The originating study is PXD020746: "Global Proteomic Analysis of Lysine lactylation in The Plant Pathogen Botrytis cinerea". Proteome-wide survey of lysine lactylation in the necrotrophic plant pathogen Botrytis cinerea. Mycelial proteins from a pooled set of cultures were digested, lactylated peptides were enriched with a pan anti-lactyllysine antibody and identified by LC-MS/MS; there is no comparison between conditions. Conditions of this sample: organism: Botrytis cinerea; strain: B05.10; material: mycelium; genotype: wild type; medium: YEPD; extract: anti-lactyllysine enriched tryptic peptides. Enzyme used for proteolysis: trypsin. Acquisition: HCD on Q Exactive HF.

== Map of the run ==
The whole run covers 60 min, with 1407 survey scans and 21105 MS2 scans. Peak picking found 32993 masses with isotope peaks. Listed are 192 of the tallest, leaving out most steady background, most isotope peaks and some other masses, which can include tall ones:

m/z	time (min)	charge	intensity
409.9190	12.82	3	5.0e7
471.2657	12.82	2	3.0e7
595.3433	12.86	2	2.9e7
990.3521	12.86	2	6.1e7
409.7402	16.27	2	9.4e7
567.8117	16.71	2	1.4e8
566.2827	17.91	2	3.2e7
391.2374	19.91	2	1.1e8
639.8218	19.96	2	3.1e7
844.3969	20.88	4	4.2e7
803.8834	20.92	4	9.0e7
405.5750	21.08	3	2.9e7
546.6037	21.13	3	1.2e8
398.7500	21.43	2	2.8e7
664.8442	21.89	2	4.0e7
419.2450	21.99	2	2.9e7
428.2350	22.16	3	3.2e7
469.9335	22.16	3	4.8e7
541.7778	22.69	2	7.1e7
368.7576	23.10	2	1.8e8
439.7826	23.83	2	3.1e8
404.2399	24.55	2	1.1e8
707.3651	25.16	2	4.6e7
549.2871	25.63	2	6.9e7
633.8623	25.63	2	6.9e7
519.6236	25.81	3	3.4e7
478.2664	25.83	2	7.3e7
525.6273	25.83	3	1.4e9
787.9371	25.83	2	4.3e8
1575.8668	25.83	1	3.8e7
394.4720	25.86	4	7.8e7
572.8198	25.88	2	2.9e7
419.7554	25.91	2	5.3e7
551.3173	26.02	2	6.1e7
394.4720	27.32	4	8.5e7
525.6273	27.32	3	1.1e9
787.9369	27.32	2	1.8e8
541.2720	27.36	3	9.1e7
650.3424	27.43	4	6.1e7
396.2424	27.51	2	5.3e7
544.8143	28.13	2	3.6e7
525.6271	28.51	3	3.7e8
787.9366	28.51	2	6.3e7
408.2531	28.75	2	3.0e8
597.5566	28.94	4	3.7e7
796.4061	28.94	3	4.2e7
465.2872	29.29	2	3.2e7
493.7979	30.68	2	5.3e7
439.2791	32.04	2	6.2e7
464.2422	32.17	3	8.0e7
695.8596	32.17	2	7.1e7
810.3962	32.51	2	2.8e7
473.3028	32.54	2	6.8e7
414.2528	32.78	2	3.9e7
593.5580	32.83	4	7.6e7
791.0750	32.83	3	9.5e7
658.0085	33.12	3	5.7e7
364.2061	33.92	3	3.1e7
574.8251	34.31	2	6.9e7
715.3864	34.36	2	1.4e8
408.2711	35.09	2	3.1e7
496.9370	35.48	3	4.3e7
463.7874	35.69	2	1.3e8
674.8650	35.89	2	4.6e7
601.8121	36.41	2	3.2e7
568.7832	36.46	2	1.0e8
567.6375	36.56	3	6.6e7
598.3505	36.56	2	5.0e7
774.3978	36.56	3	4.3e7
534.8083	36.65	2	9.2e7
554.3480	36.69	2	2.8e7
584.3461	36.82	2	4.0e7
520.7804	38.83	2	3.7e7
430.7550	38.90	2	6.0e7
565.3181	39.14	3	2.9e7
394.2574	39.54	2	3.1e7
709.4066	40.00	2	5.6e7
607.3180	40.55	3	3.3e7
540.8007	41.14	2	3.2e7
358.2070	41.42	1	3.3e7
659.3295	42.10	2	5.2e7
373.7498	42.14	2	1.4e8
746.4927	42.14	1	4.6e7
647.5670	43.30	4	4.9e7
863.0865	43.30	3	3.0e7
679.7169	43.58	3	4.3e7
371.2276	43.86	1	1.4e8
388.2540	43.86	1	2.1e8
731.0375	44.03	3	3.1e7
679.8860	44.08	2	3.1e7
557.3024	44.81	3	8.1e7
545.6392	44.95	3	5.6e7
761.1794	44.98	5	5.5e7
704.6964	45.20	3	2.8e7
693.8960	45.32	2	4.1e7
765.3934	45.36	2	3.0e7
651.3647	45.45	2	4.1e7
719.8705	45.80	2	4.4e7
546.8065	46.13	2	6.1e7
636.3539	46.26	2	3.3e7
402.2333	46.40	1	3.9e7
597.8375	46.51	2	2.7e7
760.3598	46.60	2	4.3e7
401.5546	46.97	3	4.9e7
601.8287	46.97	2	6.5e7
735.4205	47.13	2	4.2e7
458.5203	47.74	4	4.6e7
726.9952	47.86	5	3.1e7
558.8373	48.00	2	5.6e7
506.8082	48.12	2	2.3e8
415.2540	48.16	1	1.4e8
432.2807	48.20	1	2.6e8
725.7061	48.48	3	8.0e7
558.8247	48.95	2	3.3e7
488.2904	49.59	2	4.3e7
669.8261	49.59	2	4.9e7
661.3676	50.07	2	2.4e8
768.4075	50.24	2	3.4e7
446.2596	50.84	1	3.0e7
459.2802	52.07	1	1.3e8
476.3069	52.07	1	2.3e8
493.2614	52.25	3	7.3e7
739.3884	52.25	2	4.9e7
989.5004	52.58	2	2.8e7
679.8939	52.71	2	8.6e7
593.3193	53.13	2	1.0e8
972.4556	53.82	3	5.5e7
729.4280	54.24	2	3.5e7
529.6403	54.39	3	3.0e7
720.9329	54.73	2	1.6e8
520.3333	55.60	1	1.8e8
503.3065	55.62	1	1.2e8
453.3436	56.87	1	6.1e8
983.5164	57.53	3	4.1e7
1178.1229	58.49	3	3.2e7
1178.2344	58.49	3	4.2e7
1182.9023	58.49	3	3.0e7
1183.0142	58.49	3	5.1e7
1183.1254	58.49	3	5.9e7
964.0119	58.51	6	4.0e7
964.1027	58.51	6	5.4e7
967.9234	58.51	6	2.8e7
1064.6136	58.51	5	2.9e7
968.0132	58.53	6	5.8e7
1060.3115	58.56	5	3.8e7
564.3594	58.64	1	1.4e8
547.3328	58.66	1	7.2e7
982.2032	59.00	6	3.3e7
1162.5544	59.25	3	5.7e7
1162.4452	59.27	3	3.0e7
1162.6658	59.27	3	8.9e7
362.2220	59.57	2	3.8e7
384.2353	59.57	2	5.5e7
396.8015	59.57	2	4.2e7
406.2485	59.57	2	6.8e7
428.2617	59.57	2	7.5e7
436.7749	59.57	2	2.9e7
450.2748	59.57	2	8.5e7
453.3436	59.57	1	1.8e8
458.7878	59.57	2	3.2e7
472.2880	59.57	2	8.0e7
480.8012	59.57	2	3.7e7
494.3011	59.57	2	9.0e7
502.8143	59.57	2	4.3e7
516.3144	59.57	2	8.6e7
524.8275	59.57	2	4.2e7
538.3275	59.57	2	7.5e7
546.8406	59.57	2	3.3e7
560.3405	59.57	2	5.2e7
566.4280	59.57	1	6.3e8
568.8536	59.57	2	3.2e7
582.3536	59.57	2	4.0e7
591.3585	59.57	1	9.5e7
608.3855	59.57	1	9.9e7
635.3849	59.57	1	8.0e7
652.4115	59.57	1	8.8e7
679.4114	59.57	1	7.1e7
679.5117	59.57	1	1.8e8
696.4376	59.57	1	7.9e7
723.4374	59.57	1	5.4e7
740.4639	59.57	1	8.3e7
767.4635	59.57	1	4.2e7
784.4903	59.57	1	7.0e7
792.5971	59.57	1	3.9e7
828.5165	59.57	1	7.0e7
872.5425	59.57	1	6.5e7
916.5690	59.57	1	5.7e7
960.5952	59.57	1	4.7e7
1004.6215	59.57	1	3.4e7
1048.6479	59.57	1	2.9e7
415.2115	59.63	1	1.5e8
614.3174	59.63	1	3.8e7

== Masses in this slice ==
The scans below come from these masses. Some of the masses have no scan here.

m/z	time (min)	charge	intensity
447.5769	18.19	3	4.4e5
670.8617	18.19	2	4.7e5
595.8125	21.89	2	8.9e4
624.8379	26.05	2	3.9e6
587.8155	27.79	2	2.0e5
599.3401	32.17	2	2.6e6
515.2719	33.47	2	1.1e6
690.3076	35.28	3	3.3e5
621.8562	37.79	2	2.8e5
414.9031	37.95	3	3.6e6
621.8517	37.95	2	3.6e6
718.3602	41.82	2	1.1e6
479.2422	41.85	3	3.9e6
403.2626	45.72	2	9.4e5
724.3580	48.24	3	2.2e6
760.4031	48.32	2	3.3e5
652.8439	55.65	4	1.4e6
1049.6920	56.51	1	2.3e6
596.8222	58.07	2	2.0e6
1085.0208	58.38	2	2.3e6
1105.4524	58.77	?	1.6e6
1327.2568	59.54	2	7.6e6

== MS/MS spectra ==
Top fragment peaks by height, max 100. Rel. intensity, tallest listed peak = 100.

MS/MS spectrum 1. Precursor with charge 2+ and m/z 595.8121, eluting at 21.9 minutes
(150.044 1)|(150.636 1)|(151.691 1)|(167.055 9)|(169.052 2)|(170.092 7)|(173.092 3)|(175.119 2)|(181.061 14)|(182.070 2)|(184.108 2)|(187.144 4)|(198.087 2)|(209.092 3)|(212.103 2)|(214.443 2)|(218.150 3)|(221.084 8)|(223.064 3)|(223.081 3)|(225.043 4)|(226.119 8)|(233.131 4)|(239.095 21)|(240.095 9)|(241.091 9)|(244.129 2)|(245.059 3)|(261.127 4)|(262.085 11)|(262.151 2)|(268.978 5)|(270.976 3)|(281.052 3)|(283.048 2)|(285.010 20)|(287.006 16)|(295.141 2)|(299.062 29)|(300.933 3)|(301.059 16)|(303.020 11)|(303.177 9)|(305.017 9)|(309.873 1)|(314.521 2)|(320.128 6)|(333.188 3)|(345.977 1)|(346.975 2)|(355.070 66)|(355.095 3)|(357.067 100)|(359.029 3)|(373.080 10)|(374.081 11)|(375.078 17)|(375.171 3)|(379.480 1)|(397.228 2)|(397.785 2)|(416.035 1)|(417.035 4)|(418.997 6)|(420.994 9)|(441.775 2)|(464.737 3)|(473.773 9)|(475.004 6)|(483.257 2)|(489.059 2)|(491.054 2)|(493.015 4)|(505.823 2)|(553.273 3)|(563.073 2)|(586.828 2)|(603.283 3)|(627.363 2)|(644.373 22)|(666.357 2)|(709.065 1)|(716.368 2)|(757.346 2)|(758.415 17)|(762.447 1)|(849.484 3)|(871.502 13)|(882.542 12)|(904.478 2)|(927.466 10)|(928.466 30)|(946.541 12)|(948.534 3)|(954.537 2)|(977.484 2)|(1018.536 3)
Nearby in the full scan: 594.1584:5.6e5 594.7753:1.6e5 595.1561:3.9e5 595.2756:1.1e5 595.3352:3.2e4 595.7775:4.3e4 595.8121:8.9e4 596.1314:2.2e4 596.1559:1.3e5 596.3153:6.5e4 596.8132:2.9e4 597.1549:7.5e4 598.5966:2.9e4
Marked peaks:
- y1, 175.119
- y2, 262.151
- y3, 333.188
- y5, 644.373
- y6, 758.415
- y7, 871.502
- y8, 1018.536
- b2, 173.092
- b3, 320.128
- y8-CH4SO, 954.537
- b5-CH4SO, 483.257
Peptide: TAM[Oxidation]INPK[hydroxyisobutyryl]ASR (confidence 40%)

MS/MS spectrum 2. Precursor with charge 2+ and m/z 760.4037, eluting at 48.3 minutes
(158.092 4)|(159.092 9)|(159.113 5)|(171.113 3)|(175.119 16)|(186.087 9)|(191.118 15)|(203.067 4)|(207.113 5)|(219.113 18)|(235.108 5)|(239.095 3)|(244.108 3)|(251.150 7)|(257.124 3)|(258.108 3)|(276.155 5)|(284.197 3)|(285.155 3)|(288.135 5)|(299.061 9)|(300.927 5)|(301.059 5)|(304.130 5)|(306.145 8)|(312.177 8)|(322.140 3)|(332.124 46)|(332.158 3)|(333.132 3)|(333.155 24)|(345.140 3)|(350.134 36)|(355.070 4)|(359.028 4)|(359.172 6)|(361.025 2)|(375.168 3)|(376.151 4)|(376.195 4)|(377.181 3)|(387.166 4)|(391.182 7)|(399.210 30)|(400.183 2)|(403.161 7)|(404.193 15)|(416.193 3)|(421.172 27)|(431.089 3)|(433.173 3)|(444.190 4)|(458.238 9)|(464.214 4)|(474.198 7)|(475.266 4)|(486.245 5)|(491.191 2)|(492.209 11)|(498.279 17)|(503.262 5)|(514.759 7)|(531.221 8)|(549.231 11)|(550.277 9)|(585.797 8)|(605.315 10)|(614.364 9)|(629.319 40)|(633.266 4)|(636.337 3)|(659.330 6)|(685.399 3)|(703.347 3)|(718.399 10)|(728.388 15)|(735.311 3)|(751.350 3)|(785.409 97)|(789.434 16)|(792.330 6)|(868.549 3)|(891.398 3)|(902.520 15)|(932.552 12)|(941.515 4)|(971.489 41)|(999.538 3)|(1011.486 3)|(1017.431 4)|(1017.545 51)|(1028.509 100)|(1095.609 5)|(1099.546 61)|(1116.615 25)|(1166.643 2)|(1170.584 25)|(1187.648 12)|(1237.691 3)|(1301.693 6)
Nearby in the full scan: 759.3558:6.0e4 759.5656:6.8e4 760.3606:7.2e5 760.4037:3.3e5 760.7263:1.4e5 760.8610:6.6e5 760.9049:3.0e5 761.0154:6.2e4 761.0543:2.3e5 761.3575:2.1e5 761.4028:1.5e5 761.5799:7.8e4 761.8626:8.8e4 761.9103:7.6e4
Marked peaks:
- y2, 276.155
- y3, 391.182
- y4, 605.315
- y5, 718.399
- y6, 789.434
- y7, 902.520
- y8, 1017.545
- y9, 1116.615
- y10, 1187.648
- y11, 1301.693
- b2, 219.113
- b3, 333.155
- b4, 404.193
- b5, 503.262
- y8-H2O, 999.538
- b4-NH3, 387.166
- a2, 191.118
- a4, 376.195
- a5, 475.266
- int ANA, 257.124
- int NAV, 285.155
- int NAVD, 400.183
Peptide: FANAVDLALK[hydroxyisobutyryl]DEK (confidence 90%)

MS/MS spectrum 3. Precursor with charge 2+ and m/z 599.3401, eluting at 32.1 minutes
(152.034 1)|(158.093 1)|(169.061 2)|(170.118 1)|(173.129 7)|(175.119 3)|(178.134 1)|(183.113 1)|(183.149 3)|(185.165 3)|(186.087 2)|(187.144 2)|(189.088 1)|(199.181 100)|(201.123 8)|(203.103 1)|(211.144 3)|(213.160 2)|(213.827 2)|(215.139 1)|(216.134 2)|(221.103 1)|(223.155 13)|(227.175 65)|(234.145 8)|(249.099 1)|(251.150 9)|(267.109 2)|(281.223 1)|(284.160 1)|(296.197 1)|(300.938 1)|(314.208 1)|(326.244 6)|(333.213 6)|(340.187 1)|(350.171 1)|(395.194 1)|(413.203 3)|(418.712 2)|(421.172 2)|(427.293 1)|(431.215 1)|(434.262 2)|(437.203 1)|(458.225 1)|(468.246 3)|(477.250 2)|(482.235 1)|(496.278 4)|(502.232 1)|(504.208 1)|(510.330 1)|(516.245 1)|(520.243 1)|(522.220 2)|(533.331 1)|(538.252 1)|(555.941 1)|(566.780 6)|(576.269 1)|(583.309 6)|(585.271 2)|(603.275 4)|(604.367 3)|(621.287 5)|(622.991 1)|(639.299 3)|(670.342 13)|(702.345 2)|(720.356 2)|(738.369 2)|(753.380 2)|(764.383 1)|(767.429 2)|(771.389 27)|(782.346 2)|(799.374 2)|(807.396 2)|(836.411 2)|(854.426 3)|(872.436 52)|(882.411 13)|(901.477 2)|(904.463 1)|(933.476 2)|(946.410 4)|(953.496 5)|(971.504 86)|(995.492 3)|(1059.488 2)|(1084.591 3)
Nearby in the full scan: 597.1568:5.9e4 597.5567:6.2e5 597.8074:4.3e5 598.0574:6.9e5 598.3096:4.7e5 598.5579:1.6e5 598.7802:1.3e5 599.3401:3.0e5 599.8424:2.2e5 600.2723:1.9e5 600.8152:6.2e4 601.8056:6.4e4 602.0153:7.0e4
Marked peaks:
- y2, 234.145
- y3, 333.213
- y4, 496.278
- y5, 583.309
- y6, 670.342
- y7, 771.389
- y8, 872.436
- y9, 971.504
- y10, 1084.591
- b2, 227.175
- b3, 326.244
- b4, 427.293
- y2-H2O, 216.134
- y7-H2O, 753.380
- y8-H2O, 854.426
- y9-H2O, 953.496
- y9-H2O++, 477.250
- b5-H2O, 510.330
- a2, 199.181
- int VT-CO, 173.129
- int VT-H2O, 183.113
- int IV-CO, 185.165
- int TS, 189.088
- int VT, 201.123
- int TT, 203.103
- int IV, 213.160
- int IVT-H2O, 296.197
- int IVT, 314.208
- int SYV, 350.171
- int SSYV, 437.203
Peptide: LIVTTSSYVSK (confidence 99%)

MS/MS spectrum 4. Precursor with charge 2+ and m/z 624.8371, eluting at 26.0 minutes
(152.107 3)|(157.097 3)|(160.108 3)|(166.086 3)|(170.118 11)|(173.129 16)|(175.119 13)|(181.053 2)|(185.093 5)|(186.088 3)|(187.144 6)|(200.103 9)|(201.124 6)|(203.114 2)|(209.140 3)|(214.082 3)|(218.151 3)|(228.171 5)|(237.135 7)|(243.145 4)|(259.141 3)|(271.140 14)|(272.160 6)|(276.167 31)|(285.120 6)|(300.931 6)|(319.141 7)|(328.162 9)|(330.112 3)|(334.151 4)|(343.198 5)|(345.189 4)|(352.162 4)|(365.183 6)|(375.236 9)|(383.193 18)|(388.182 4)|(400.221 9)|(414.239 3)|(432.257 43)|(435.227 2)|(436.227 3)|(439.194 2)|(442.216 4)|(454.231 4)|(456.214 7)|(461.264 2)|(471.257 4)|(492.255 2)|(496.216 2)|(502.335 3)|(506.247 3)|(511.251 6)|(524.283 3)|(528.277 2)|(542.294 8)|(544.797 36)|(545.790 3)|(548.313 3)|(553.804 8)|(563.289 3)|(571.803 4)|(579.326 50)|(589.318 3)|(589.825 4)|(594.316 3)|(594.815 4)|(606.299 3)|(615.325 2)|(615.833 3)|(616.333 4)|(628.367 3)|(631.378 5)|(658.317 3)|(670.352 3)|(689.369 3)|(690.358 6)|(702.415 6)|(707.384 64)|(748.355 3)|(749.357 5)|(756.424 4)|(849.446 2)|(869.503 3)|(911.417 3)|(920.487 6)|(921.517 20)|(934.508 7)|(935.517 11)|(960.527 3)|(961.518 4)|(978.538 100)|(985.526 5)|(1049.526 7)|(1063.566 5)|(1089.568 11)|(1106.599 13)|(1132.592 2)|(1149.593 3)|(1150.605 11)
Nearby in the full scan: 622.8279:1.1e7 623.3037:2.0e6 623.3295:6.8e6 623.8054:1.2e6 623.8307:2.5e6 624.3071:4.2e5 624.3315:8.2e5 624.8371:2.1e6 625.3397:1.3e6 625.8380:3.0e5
Marked peaks:
- y1, 175.119
- y2, 276.167
- y3, 375.236
- y4, 432.257
- y5, 579.326
- y6, 707.384
- y7, 921.517
- y7++, 461.264
- y8, 978.538
- y9, 1106.599
- y9++, 553.804
- y10++, 589.318
- b3, 271.140
- b4, 328.162
- b5, 542.294
- b6, 670.352
- y2-NH3, 259.141
- y6-H2O, 689.369
- y6-NH3, 690.358
- y6-H2O++, 345.189
- y8-H2O, 960.527
- y8-NH3, 961.518
- y9-NH3, 1089.568
- y9-H2O++, 544.797
- b5-H2O, 524.283
- a3, 243.145
- parent-H2O++, 615.833
- int GV, 157.097
- int VT-CO, 173.129
- int QG, 186.088
- int AQ, 200.103
- int VT, 201.124
- int GK[hydroxyisobutyryl], 272.160
- int K[hydroxyisobutyryl]Q, 343.198
- int QGK[hydroxyisobutyryl], 400.221
- int AQGK[hydroxyisobutyryl], 471.257
- int QGK[hydroxyisobutyryl]Q, 528.277
- parent-H2O++ isotope, 616.333
Peptide: AAQGK[hydroxyisobutyryl]QFGVTR (confidence 90%)

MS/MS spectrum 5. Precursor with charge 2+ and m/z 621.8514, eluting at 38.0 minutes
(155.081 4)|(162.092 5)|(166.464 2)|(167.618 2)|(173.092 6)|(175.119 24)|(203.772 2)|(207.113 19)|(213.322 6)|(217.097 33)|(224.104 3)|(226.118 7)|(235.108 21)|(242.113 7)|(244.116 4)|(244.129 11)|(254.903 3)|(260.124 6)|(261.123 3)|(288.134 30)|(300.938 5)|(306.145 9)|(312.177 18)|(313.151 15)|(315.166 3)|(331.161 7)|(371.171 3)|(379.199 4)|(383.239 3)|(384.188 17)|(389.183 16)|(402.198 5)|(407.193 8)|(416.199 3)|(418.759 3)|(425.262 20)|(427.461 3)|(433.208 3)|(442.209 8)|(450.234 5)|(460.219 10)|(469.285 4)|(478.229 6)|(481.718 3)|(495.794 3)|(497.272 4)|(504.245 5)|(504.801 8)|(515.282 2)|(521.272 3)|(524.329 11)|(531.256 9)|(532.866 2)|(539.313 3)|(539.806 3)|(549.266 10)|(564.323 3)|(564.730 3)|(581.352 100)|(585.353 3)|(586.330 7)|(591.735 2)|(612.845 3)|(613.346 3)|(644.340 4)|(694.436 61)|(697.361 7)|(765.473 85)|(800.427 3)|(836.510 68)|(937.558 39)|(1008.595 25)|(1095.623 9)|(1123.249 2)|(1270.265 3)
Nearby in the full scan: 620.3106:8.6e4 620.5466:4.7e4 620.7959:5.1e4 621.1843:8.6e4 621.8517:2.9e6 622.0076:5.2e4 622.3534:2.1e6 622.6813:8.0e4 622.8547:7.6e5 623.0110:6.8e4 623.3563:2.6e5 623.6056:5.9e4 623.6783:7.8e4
Marked peaks:
- y1, 175.119
- y2, 312.177
- y3, 425.262
- y4, 524.329
- y5, 581.352
- y6, 694.436
- y7, 765.473
- y7++, 383.239
- y8, 836.510
- y8++, 418.759
- y9, 937.558
- y9++, 469.285
- y10, 1008.595
- y10++, 504.801
- y11, 1095.623
- b2, 235.108
- b3, 306.145
- b4, 407.193
- b5, 478.229
- b6, 549.266
- y5-NH3, 564.323
- y10-H2O++, 495.794
- y11-H2O++, 539.313
- y11-NH3++, 539.806
- b2-H2O, 217.097
- b3-H2O, 288.134
- b4-H2O, 389.183
- b5-H2O, 460.219
- b6-H2O, 531.256
- b7-H2O, 644.340
- b9-H2O, 800.427
- a2, 207.113
- a4, 379.199
- a5, 450.234
- a6, 521.272
- parent-H2O++, 612.845
- int AT-H2O, 155.081
- int AT, 173.092
- int ATA-H2O, 226.118
- int SAT-H2O, 242.113
- int ATA, 244.129
- int SAT, 260.124
- int ATAA, 315.166
- int SATA, 331.161
- parent-H2O++ isotope, 613.346
Peptide: FSATAALGVIHR (confidence 99%)

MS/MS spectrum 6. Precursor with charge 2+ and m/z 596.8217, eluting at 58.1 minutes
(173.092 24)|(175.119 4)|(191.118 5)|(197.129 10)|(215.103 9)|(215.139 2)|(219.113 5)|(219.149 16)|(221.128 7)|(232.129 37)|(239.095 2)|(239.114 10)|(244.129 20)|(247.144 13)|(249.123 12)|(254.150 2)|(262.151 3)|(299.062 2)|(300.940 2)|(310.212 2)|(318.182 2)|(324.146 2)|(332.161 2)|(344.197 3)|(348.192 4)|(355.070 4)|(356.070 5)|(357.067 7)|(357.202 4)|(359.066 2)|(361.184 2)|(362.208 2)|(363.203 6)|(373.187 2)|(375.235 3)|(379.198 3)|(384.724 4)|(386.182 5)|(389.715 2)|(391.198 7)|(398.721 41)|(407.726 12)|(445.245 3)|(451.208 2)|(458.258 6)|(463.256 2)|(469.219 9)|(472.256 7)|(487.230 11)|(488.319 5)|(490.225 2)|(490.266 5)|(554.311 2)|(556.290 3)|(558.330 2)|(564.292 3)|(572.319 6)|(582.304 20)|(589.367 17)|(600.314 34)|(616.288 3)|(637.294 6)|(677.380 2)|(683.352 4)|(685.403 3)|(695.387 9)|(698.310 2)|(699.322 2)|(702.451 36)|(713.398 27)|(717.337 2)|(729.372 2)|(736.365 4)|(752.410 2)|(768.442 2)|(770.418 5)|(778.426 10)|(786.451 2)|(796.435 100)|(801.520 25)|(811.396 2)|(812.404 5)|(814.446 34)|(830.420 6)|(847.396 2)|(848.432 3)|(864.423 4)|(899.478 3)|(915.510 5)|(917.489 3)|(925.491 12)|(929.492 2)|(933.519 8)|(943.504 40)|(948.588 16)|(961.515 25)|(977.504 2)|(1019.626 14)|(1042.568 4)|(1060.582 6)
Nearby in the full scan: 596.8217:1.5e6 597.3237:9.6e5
Marked peaks:
- y2, 232.129
- y3, 379.198
- b2, 239.114
- b3, 386.182
- b4, 487.230
- b5, 600.314
- b6, 713.398
- b6++, 357.202
- b7, 814.446
- b7++, 407.726
- b8, 961.515
- b9, 1060.582
- y2-NH3, 215.103
- b4-H2O, 469.219
- b5-H2O, 582.304
- b6-H2O, 695.387
- b7-H2O, 796.435
- b7-H2O++, 398.721
- b8-H2O, 943.504
- b8-H2O++, 472.256
- b9-H2O, 1042.568
- a5, 572.319
- a6, 685.403
- a7, 786.451
- a8, 933.519
- int TI-H2O, 197.129
- int TI, 215.139
- int FV-CO, 219.149
- int TF-CO, 221.128
- int FV, 247.144
- int TF, 249.123
- int FTI-H2O, 344.197
- int TFV, 348.192
- int FTI, 362.208
- int TFTI, 463.256
Peptide: HTFTILTFVN (confidence 99%)

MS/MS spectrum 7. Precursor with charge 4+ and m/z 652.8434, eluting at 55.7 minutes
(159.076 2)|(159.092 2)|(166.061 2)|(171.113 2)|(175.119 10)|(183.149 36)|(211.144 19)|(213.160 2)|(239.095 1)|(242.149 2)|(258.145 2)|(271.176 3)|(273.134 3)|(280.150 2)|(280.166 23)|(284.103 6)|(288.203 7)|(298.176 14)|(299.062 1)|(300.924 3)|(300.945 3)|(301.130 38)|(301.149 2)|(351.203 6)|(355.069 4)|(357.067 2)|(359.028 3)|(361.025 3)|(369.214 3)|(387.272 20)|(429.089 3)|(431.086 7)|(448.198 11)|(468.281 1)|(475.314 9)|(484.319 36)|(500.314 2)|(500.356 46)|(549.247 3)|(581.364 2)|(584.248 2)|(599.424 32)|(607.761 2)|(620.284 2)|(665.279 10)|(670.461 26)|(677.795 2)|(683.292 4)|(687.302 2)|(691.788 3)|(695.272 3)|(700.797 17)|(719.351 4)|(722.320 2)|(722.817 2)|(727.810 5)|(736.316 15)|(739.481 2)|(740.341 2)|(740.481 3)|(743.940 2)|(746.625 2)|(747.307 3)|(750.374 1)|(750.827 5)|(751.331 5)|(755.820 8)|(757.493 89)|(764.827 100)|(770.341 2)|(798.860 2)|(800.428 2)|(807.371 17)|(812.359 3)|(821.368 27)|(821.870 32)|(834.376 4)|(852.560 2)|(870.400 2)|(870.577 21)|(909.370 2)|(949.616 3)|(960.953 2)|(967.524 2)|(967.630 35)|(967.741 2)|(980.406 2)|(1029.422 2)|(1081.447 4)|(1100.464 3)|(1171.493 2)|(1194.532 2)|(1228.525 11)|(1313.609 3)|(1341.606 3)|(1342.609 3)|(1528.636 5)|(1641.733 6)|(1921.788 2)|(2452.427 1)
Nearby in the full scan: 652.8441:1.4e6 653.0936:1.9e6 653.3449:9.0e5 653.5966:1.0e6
Marked peaks:
- y1, 175.119
- y2, 288.203
- y3, 387.272
- y4, 500.356
- y5, 599.424
- y6, 670.461
- y7, 757.493
- y8, 870.577
- y9, 967.630
- y9++, 484.319
- b2, 301.130
- b3, 448.198
- b4, 549.247
- b5, 620.284
- b6, 719.351
- b7, 834.376
- b10++, 607.761
- b11++, 665.279
- b12++, 700.797
- b13++, 736.316
- b14, 1528.636
- b14++, 764.827
- b15, 1641.733
- b15++, 821.368
- y2-NH3, 271.176
- y7-H2O, 739.481
- y8-H2O, 852.560
- y9-H2O, 949.616
- y9-H2O++, 475.314
- b12-H2O++, 691.788
- b14-H2O++, 755.820
- b15-H2O++, 812.359
- b18-H2O++, 960.953
- a2, 273.134
- int SA, 159.076
- int AV, 171.113
- int IP-CO, 183.149
- int IP, 211.144
- int VL, 213.160
- int AGI, 242.149
- int SAV, 258.145
- int PLS-H2O, 280.166
- int PLS, 298.176
- int PLSA, 369.214
- int PLSAV, 468.281
- int PLSAVL, 581.364
- b15++ isotope, 821.870
Peptide: YHFTAVDEHNDAAGIPLSAVLVLR (confidence 99%)

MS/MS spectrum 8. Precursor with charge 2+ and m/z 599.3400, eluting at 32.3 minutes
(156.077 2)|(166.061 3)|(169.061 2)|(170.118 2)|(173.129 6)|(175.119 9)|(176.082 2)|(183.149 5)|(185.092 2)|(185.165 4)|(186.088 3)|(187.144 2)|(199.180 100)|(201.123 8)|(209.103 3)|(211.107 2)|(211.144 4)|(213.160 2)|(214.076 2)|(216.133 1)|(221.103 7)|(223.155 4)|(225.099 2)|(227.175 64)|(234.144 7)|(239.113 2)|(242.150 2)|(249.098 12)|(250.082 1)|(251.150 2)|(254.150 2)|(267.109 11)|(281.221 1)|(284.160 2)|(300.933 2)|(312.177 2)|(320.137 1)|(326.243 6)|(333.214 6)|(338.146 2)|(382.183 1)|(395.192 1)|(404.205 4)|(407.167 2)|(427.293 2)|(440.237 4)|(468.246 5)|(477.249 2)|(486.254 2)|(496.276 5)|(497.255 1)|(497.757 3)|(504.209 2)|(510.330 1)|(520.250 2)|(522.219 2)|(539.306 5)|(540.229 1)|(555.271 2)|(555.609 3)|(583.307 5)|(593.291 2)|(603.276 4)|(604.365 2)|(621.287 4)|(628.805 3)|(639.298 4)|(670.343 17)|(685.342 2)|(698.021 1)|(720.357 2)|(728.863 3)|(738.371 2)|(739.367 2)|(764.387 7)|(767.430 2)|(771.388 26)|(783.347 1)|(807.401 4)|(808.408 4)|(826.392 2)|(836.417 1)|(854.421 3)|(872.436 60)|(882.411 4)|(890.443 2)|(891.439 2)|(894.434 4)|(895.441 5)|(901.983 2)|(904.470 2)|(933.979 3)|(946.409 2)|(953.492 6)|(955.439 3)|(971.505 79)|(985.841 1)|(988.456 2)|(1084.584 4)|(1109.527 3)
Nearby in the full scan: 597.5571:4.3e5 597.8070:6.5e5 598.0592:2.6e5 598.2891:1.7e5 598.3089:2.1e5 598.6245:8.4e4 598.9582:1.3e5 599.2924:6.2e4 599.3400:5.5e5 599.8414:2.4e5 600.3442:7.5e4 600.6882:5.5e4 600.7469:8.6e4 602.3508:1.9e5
The same precursor as scan 3 and at about the same time. Shared peaks include that scan's y3, y4, y5, y6, y7, y8, y9 and y10.
Marked peaks:
- y2, 234.144
- y3, 333.214
- y4, 496.276
- y5, 583.307
- y6, 670.343
- y7, 771.388
- y8, 872.436
- y9, 971.505
- y9++, 486.254
- y10, 1084.584
- b2, 227.175
- b3, 326.243
- b4, 427.293
- y2-H2O, 216.133
- y8-H2O, 854.421
- y9-H2O, 953.492
- y9-H2O++, 477.249
- b5-H2O, 510.330
- a2, 199.180
- int VT-CO, 173.129
- int IV-CO, 185.165
- int VT, 201.123
- int IV, 213.160
Peptide: LIVTTSSYVSK (confidence 99%)

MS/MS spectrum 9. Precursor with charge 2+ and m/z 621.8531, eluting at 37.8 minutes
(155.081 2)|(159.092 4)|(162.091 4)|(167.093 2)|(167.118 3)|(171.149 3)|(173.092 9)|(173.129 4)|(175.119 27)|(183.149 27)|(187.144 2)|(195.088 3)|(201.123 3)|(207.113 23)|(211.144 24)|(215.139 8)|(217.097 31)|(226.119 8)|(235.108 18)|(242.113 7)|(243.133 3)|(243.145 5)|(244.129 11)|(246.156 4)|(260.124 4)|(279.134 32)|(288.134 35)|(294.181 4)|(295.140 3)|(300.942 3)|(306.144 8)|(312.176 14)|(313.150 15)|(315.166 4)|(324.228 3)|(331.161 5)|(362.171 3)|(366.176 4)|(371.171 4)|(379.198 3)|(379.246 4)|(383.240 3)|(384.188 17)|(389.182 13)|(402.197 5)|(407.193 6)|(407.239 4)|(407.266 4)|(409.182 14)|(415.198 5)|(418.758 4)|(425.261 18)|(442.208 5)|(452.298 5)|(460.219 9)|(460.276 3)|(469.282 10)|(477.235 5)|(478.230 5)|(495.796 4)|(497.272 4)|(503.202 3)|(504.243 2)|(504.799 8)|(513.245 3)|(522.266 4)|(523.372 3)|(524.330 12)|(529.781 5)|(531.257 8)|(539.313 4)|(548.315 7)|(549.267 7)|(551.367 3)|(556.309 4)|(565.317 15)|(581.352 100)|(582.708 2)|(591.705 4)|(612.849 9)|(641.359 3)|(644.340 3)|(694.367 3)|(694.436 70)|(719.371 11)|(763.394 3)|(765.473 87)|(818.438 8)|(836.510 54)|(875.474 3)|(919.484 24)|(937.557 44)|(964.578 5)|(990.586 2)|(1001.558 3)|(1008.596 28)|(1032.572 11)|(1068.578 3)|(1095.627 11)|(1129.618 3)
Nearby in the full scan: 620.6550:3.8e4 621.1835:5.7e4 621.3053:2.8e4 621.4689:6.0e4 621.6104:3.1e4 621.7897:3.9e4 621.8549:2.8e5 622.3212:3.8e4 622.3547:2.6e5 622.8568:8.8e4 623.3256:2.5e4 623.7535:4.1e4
The same precursor as scan 5 and at about the same time. Shared peaks include that scan's y7++, y8, y8++, y9, y9++, y10, y10++ and y11.
Marked peaks:
- y1, 175.119
- y2, 312.176
- y3, 425.261
- y4, 524.330
- y5, 581.352
- y6, 694.436
- y7, 765.473
- y7++, 383.240
- y8, 836.510
- y8++, 418.758
- y9, 937.557
- y9++, 469.282
- y10, 1008.596
- y10++, 504.799
- y11, 1095.627
- y11++, 548.315
- b2, 235.108
- b3, 306.144
- b4, 407.193
- b5, 478.230
- b6, 549.267
- b8, 719.371
- b9, 818.438
- b11, 1068.578
- y9-H2O++, 460.276
- y10-H2O, 990.586
- y10-H2O++, 495.796
- y11-H2O++, 539.313
- b2-H2O, 217.097
- b3-H2O, 288.134
- b4-H2O, 389.182
- b5-H2O, 460.219
- b6-H2O, 531.257
- b7-H2O, 644.340
- a2, 207.113
- a4, 379.198
- parent-H2O++, 612.849
- int AT-H2O, 155.081
- int AT, 173.092
- int ATA-H2O, 226.119
- int SAT-H2O, 242.113
- int ATA, 244.129
- int SAT, 260.124
- int ATAA, 315.166
- int SATA, 331.161
- int GVIH, 407.239
Peptide: FSATAALGVIHR (confidence 99%)

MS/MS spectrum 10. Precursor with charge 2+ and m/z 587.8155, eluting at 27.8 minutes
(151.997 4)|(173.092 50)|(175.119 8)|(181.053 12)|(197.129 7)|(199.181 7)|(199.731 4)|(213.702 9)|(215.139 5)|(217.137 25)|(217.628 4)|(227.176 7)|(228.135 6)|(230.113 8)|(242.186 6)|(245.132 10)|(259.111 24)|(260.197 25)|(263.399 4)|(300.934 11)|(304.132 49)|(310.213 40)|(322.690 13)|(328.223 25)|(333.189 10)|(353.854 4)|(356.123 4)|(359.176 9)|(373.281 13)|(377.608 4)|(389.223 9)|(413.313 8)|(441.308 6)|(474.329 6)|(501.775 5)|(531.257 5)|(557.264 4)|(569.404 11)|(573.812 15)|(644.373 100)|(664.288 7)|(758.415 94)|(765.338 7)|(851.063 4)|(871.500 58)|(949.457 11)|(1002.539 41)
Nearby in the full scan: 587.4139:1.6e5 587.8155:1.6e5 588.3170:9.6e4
Marked peaks:
- y1, 175.119
- y3, 333.189
- y5, 644.373
- y5++, 322.690
- y6, 758.415
- y7, 871.500
- y8, 1002.539
- y8++, 501.775
- b2, 173.092
- b3, 304.132
- b5, 531.257
- int MI-CO, 217.137
- int IN, 228.135
- int MI, 245.132
- int MIN, 359.176
Peptide: TAMINPK[hydroxyisobutyryl]ASR (confidence 90%)

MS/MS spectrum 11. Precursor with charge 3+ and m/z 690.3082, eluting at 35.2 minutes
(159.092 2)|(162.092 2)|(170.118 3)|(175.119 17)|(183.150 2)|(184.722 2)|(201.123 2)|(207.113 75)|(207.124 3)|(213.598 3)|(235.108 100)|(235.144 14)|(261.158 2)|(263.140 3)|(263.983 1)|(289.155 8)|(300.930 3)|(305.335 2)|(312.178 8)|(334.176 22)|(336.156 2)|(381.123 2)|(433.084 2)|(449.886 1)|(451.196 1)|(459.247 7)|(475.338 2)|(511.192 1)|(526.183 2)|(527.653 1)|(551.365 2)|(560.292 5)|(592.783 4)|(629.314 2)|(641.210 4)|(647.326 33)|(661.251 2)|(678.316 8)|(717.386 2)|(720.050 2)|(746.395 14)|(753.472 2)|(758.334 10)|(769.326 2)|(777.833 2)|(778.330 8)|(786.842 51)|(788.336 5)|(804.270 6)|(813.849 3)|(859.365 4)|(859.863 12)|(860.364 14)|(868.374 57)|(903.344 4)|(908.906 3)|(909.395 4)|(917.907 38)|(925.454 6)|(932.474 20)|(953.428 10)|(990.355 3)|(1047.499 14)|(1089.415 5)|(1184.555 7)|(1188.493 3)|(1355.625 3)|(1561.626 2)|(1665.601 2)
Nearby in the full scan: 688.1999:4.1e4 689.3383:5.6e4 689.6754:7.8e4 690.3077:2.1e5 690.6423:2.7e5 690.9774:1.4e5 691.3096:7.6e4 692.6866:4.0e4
Marked peaks:
- y1, 175.119
- y2, 312.178
- y3, 459.247
- y4, 560.292
- y5, 647.326
- y6, 746.395
- y7, 932.474
- y8, 1047.499
- y9, 1184.555
- y9++, 592.783
- y11, 1355.625
- y11++, 678.316
- y12++, 758.334
- y13++, 786.842
- y14++, 868.374
- y15++, 917.907
- y16++, 953.428
- b2, 235.108
- b3, 334.176
- y5-H2O, 629.314
- y13-H2O++, 777.833
- y13-NH3++, 778.330
- y14-H2O++, 859.365
- y14-NH3++, 859.863
- y15-H2O++, 908.906
- y15-NH3++, 909.395
- a2, 207.113
- int VY-CO, 235.144
- int VY, 263.140
- int STF, 336.156
- int YGC[Carbamidomethyl], 381.123
- imm W, 159.092
- y14-NH3++ isotope, 860.364
Peptide: YAVYGC[Carbamidomethyl]GNHDWVSTFHR (confidence 99%)

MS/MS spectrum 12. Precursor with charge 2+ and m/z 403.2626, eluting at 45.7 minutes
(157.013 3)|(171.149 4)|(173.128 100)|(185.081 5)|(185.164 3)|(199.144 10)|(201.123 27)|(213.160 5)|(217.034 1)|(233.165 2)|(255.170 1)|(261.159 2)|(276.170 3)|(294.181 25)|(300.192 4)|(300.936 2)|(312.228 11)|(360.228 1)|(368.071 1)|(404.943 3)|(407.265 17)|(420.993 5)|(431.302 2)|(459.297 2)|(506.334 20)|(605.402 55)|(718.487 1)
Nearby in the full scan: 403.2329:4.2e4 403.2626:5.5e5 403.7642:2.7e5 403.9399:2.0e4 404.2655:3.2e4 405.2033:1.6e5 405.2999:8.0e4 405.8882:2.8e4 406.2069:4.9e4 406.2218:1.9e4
Marked peaks:
- y2, 294.181
- y3, 407.265
- y4, 506.334
- y5, 605.402
- y6, 718.487
- b2, 201.123
- b3, 300.192
- y2-H2O, 276.170
- a2, 173.128
- int VV-CO, 171.149
- int LV-CO, 185.164
- int VV, 199.144
- int LV, 213.160
- int LF-CO, 233.165
- int LF, 261.159
- int LVV, 312.228
- int VLF, 360.228
- int VVLF, 459.297
Peptide: SLVVLFK (confidence 99%)

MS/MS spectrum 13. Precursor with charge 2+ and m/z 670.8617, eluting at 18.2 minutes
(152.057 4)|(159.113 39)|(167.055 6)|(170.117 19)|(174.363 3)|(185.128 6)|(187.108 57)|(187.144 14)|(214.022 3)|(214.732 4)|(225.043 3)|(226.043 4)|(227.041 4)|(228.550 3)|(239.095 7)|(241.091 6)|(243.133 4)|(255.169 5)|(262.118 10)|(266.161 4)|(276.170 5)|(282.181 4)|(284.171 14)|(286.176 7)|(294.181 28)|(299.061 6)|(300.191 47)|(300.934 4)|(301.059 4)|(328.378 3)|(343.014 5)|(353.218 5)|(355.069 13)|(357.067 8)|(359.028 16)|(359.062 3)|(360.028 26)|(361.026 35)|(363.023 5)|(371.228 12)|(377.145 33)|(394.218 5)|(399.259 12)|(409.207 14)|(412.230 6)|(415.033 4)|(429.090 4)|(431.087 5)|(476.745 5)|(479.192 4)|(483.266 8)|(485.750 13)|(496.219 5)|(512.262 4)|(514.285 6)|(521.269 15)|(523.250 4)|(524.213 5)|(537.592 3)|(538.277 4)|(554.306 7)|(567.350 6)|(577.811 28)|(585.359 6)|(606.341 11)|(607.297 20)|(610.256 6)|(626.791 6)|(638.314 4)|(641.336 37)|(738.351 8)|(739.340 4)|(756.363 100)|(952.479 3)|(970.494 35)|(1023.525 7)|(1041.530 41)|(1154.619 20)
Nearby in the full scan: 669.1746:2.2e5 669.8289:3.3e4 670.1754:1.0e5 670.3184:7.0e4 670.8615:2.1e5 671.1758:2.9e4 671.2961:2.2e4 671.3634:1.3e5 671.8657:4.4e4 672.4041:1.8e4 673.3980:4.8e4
Marked peaks:
- y2, 284.171
- y3, 412.230
- y4, 483.266
- y5, 554.306
- y6, 641.336
- y7, 756.363
- y8, 970.494
- y8++, 485.750
- y9, 1041.530
- y9++, 521.269
- y10, 1154.619
- y10++, 577.811
- b2, 187.108
- b3, 300.191
- b4, 371.228
- b5, 585.359
- y2-H2O, 266.161
- y3-H2O, 394.218
- y7-H2O, 738.351
- y7-NH3, 739.340
- y8-H2O, 952.479
- y8-H2O++, 476.745
- y9-H2O, 1023.525
- y9-H2O++, 512.262
- b3-H2O, 282.181
- b4-H2O, 353.218
- b5-H2O, 567.350
- a2, 159.113
- int LA, 185.128
- int AK[hydroxyisobutyryl], 286.176
- int LAK[hydroxyisobutyryl], 399.259
- int LAK[hydroxyisobutyryl]D, 514.285
Peptide: SVLAK[hydroxyisobutyryl]DSAAQHK (confidence 90%)

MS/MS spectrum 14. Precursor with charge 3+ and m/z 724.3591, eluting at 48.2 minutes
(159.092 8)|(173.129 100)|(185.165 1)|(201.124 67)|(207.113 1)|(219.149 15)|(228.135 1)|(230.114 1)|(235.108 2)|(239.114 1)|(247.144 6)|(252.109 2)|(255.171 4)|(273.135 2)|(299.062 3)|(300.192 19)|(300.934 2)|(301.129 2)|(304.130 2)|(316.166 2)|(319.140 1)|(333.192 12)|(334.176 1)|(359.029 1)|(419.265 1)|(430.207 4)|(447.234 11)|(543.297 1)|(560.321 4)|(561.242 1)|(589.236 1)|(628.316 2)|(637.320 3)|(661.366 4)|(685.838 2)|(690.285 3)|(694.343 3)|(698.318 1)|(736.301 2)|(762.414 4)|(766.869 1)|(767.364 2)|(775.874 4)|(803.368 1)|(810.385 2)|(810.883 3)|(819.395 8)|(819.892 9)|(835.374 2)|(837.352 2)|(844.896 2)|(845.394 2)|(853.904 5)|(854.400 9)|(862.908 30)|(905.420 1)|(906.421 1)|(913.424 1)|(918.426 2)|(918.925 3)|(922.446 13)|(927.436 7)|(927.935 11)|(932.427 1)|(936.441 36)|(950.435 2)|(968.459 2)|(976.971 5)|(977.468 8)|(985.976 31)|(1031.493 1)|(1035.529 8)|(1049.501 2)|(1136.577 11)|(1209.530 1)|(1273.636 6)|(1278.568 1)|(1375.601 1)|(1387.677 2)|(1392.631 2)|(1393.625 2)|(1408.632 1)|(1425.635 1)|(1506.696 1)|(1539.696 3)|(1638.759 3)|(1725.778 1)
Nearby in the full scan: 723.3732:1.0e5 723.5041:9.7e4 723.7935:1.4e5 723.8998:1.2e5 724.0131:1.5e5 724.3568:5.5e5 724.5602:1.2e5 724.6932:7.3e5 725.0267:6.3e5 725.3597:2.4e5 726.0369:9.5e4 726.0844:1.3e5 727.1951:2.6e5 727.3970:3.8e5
Marked peaks:
- y2, 333.192
- y3, 447.234
- y4, 560.321
- y5, 661.366
- y6, 762.414
- y7, 922.446
- y8, 1035.529
- y9, 1136.577
- y10, 1273.636
- y10++, 637.320
- y11, 1387.677
- y11++, 694.343
- y12++, 775.874
- y13++, 819.395
- y15++, 936.441
- y16++, 985.976
- b2, 201.124
- b3, 300.192
- y2-NH3, 316.166
- y3-NH3, 430.207
- y4-NH3, 543.297
- y7-NH3, 905.420
- y10-H2O++, 628.316
- y12-H2O++, 766.869
- y12-NH3++, 767.364
- y13-H2O++, 810.385
- y13-NH3++, 810.883
- y15-H2O++, 927.436
- y15-NH3++, 927.935
- y16-H2O++, 976.971
- y16-NH3++, 977.468
- b12-NH3, 1392.631
- b15-NH3++, 854.400
- a2, 173.129
- int FS-CO, 207.113
- int VF-CO, 219.149
- int LN, 228.135
- int FS, 235.108
- int HT, 239.114
- int VF, 247.144
- int NH, 252.109
- int NW-CO, 273.135
- int NW, 301.129
- int VFS, 334.176
- imm W, 159.092
- y13++ isotope, 819.892
- b12-NH3 isotope, 1393.625
Peptide: SIVFSSYNHTIC[Carbamidomethyl]TTLNWK (confidence 99%)

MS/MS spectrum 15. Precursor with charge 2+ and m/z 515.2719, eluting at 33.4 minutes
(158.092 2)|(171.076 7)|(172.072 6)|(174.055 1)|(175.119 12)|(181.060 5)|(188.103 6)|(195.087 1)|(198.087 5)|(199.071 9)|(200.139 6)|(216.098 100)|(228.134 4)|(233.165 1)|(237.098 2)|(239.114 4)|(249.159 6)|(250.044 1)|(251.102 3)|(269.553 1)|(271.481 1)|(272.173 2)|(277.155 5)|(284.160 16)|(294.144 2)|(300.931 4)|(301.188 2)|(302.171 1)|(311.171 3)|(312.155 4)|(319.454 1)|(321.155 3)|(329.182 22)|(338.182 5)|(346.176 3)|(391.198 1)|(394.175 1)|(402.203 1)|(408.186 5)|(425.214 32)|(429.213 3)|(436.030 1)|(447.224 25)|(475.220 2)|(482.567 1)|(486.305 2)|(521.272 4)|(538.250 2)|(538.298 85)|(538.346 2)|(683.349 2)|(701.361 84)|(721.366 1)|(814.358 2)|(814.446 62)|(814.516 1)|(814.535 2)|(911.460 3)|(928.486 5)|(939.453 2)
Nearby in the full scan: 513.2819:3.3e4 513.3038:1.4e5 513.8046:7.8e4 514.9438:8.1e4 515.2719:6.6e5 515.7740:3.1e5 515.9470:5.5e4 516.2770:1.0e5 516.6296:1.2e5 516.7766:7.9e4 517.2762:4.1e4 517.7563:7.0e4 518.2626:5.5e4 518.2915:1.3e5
Marked peaks:
- y1, 175.119
- y2, 338.182
- y3, 425.214
- y4, 538.298
- y5, 701.361
- y6, 814.446
- y7, 928.486
- b2, 216.098
- b3, 329.182
- y1-NH3, 158.092
- y2-NH3, 321.155
- y3-NH3, 408.186
- y4-NH3, 521.272
- y5-H2O, 683.349
- y7-NH3, 911.460
- b2-H2O, 198.087
- b2-NH3, 199.071
- b3-H2O, 311.171
- b3-NH3, 312.155
- b4-NH3, 475.220
- a2, 188.103
- a3, 301.188
- int NL-CO, 200.139
- int NL, 228.134
- int LY-CO, 249.159
- int SY, 251.102
- int LY, 277.155
- int NLY, 391.198
Peptide: TNLYISYR (confidence 99%)

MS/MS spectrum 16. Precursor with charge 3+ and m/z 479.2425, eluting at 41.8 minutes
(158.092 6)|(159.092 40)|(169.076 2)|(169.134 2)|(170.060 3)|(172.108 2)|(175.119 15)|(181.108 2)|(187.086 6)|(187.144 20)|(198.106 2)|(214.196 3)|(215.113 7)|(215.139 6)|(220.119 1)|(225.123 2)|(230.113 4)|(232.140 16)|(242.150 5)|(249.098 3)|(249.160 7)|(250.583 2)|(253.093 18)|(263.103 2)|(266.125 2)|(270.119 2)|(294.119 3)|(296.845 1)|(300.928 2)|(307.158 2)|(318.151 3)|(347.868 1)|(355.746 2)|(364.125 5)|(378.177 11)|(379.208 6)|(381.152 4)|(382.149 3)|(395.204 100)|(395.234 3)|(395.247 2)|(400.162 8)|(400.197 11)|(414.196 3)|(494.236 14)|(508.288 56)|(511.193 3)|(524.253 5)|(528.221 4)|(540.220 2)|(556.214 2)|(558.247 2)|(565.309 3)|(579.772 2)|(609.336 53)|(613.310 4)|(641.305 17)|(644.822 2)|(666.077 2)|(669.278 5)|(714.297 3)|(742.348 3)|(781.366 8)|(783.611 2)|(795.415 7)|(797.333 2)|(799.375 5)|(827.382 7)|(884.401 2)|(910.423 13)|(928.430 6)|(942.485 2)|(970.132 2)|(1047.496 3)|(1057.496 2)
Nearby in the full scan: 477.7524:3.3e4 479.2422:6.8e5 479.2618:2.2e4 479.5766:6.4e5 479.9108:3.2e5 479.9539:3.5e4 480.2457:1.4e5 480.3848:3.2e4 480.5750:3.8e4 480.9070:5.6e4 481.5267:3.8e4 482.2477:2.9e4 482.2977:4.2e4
Marked peaks:
- y1, 175.119
- y2, 232.140
- y3, 395.204
- y3++, 198.106
- y4, 508.288
- y5, 609.336
- y6, 795.415
- y7, 942.485
- b2, 242.150
- b3, 379.208
- b4, 494.236
- b5, 641.305
- b6, 827.382
- b6++, 414.196
- b7, 928.430
- y1-NH3, 158.092
- y2-NH3, 215.113
- y3-NH3, 378.177
- b2-NH3, 225.123
- b7-H2O, 910.423
- a5, 613.310
- int TI-CO, 187.144
- int TI, 215.139
- int HD, 253.093
- int DF, 263.103
- int QH, 266.125
- int QHD, 381.152
- int HDF, 400.162
- int QHDF, 528.221
- imm W, 159.092
Peptide: IQHDFWTIYGR (confidence 99%)

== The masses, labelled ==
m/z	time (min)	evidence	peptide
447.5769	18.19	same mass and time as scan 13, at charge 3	SVLAK[hydroxyisobutyryl]DSAAQHK
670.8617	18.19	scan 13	SVLAK[hydroxyisobutyryl]DSAAQHK
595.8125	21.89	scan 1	TAM[Oxidation]INPK[hydroxyisobutyryl]ASR (only a guess)
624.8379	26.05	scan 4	AAQGK[hydroxyisobutyryl]QFGVTR
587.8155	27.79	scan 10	TAMINPK[hydroxyisobutyryl]ASR
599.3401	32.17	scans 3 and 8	LIVTTSSYVSK
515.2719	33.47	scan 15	TNLYISYR
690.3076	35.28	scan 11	YAVYGC[Carbamidomethyl]GNHDWVSTFHR
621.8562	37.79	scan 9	FSATAALGVIHR
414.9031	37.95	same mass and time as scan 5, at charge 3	FSATAALGVIHR
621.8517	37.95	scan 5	FSATAALGVIHR
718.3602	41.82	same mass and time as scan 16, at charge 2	IQHDFWTIYGR
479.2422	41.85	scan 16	IQHDFWTIYGR
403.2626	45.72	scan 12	SLVVLFK
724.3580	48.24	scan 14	SIVFSSYNHTIC[Carbamidomethyl]TTLNWK
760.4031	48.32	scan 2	FANAVDLALK[hydroxyisobutyryl]DEK
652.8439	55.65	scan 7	YHFTAVDEHNDAAGIPLSAVLVLR
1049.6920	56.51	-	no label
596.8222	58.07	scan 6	HTFTILTFVN
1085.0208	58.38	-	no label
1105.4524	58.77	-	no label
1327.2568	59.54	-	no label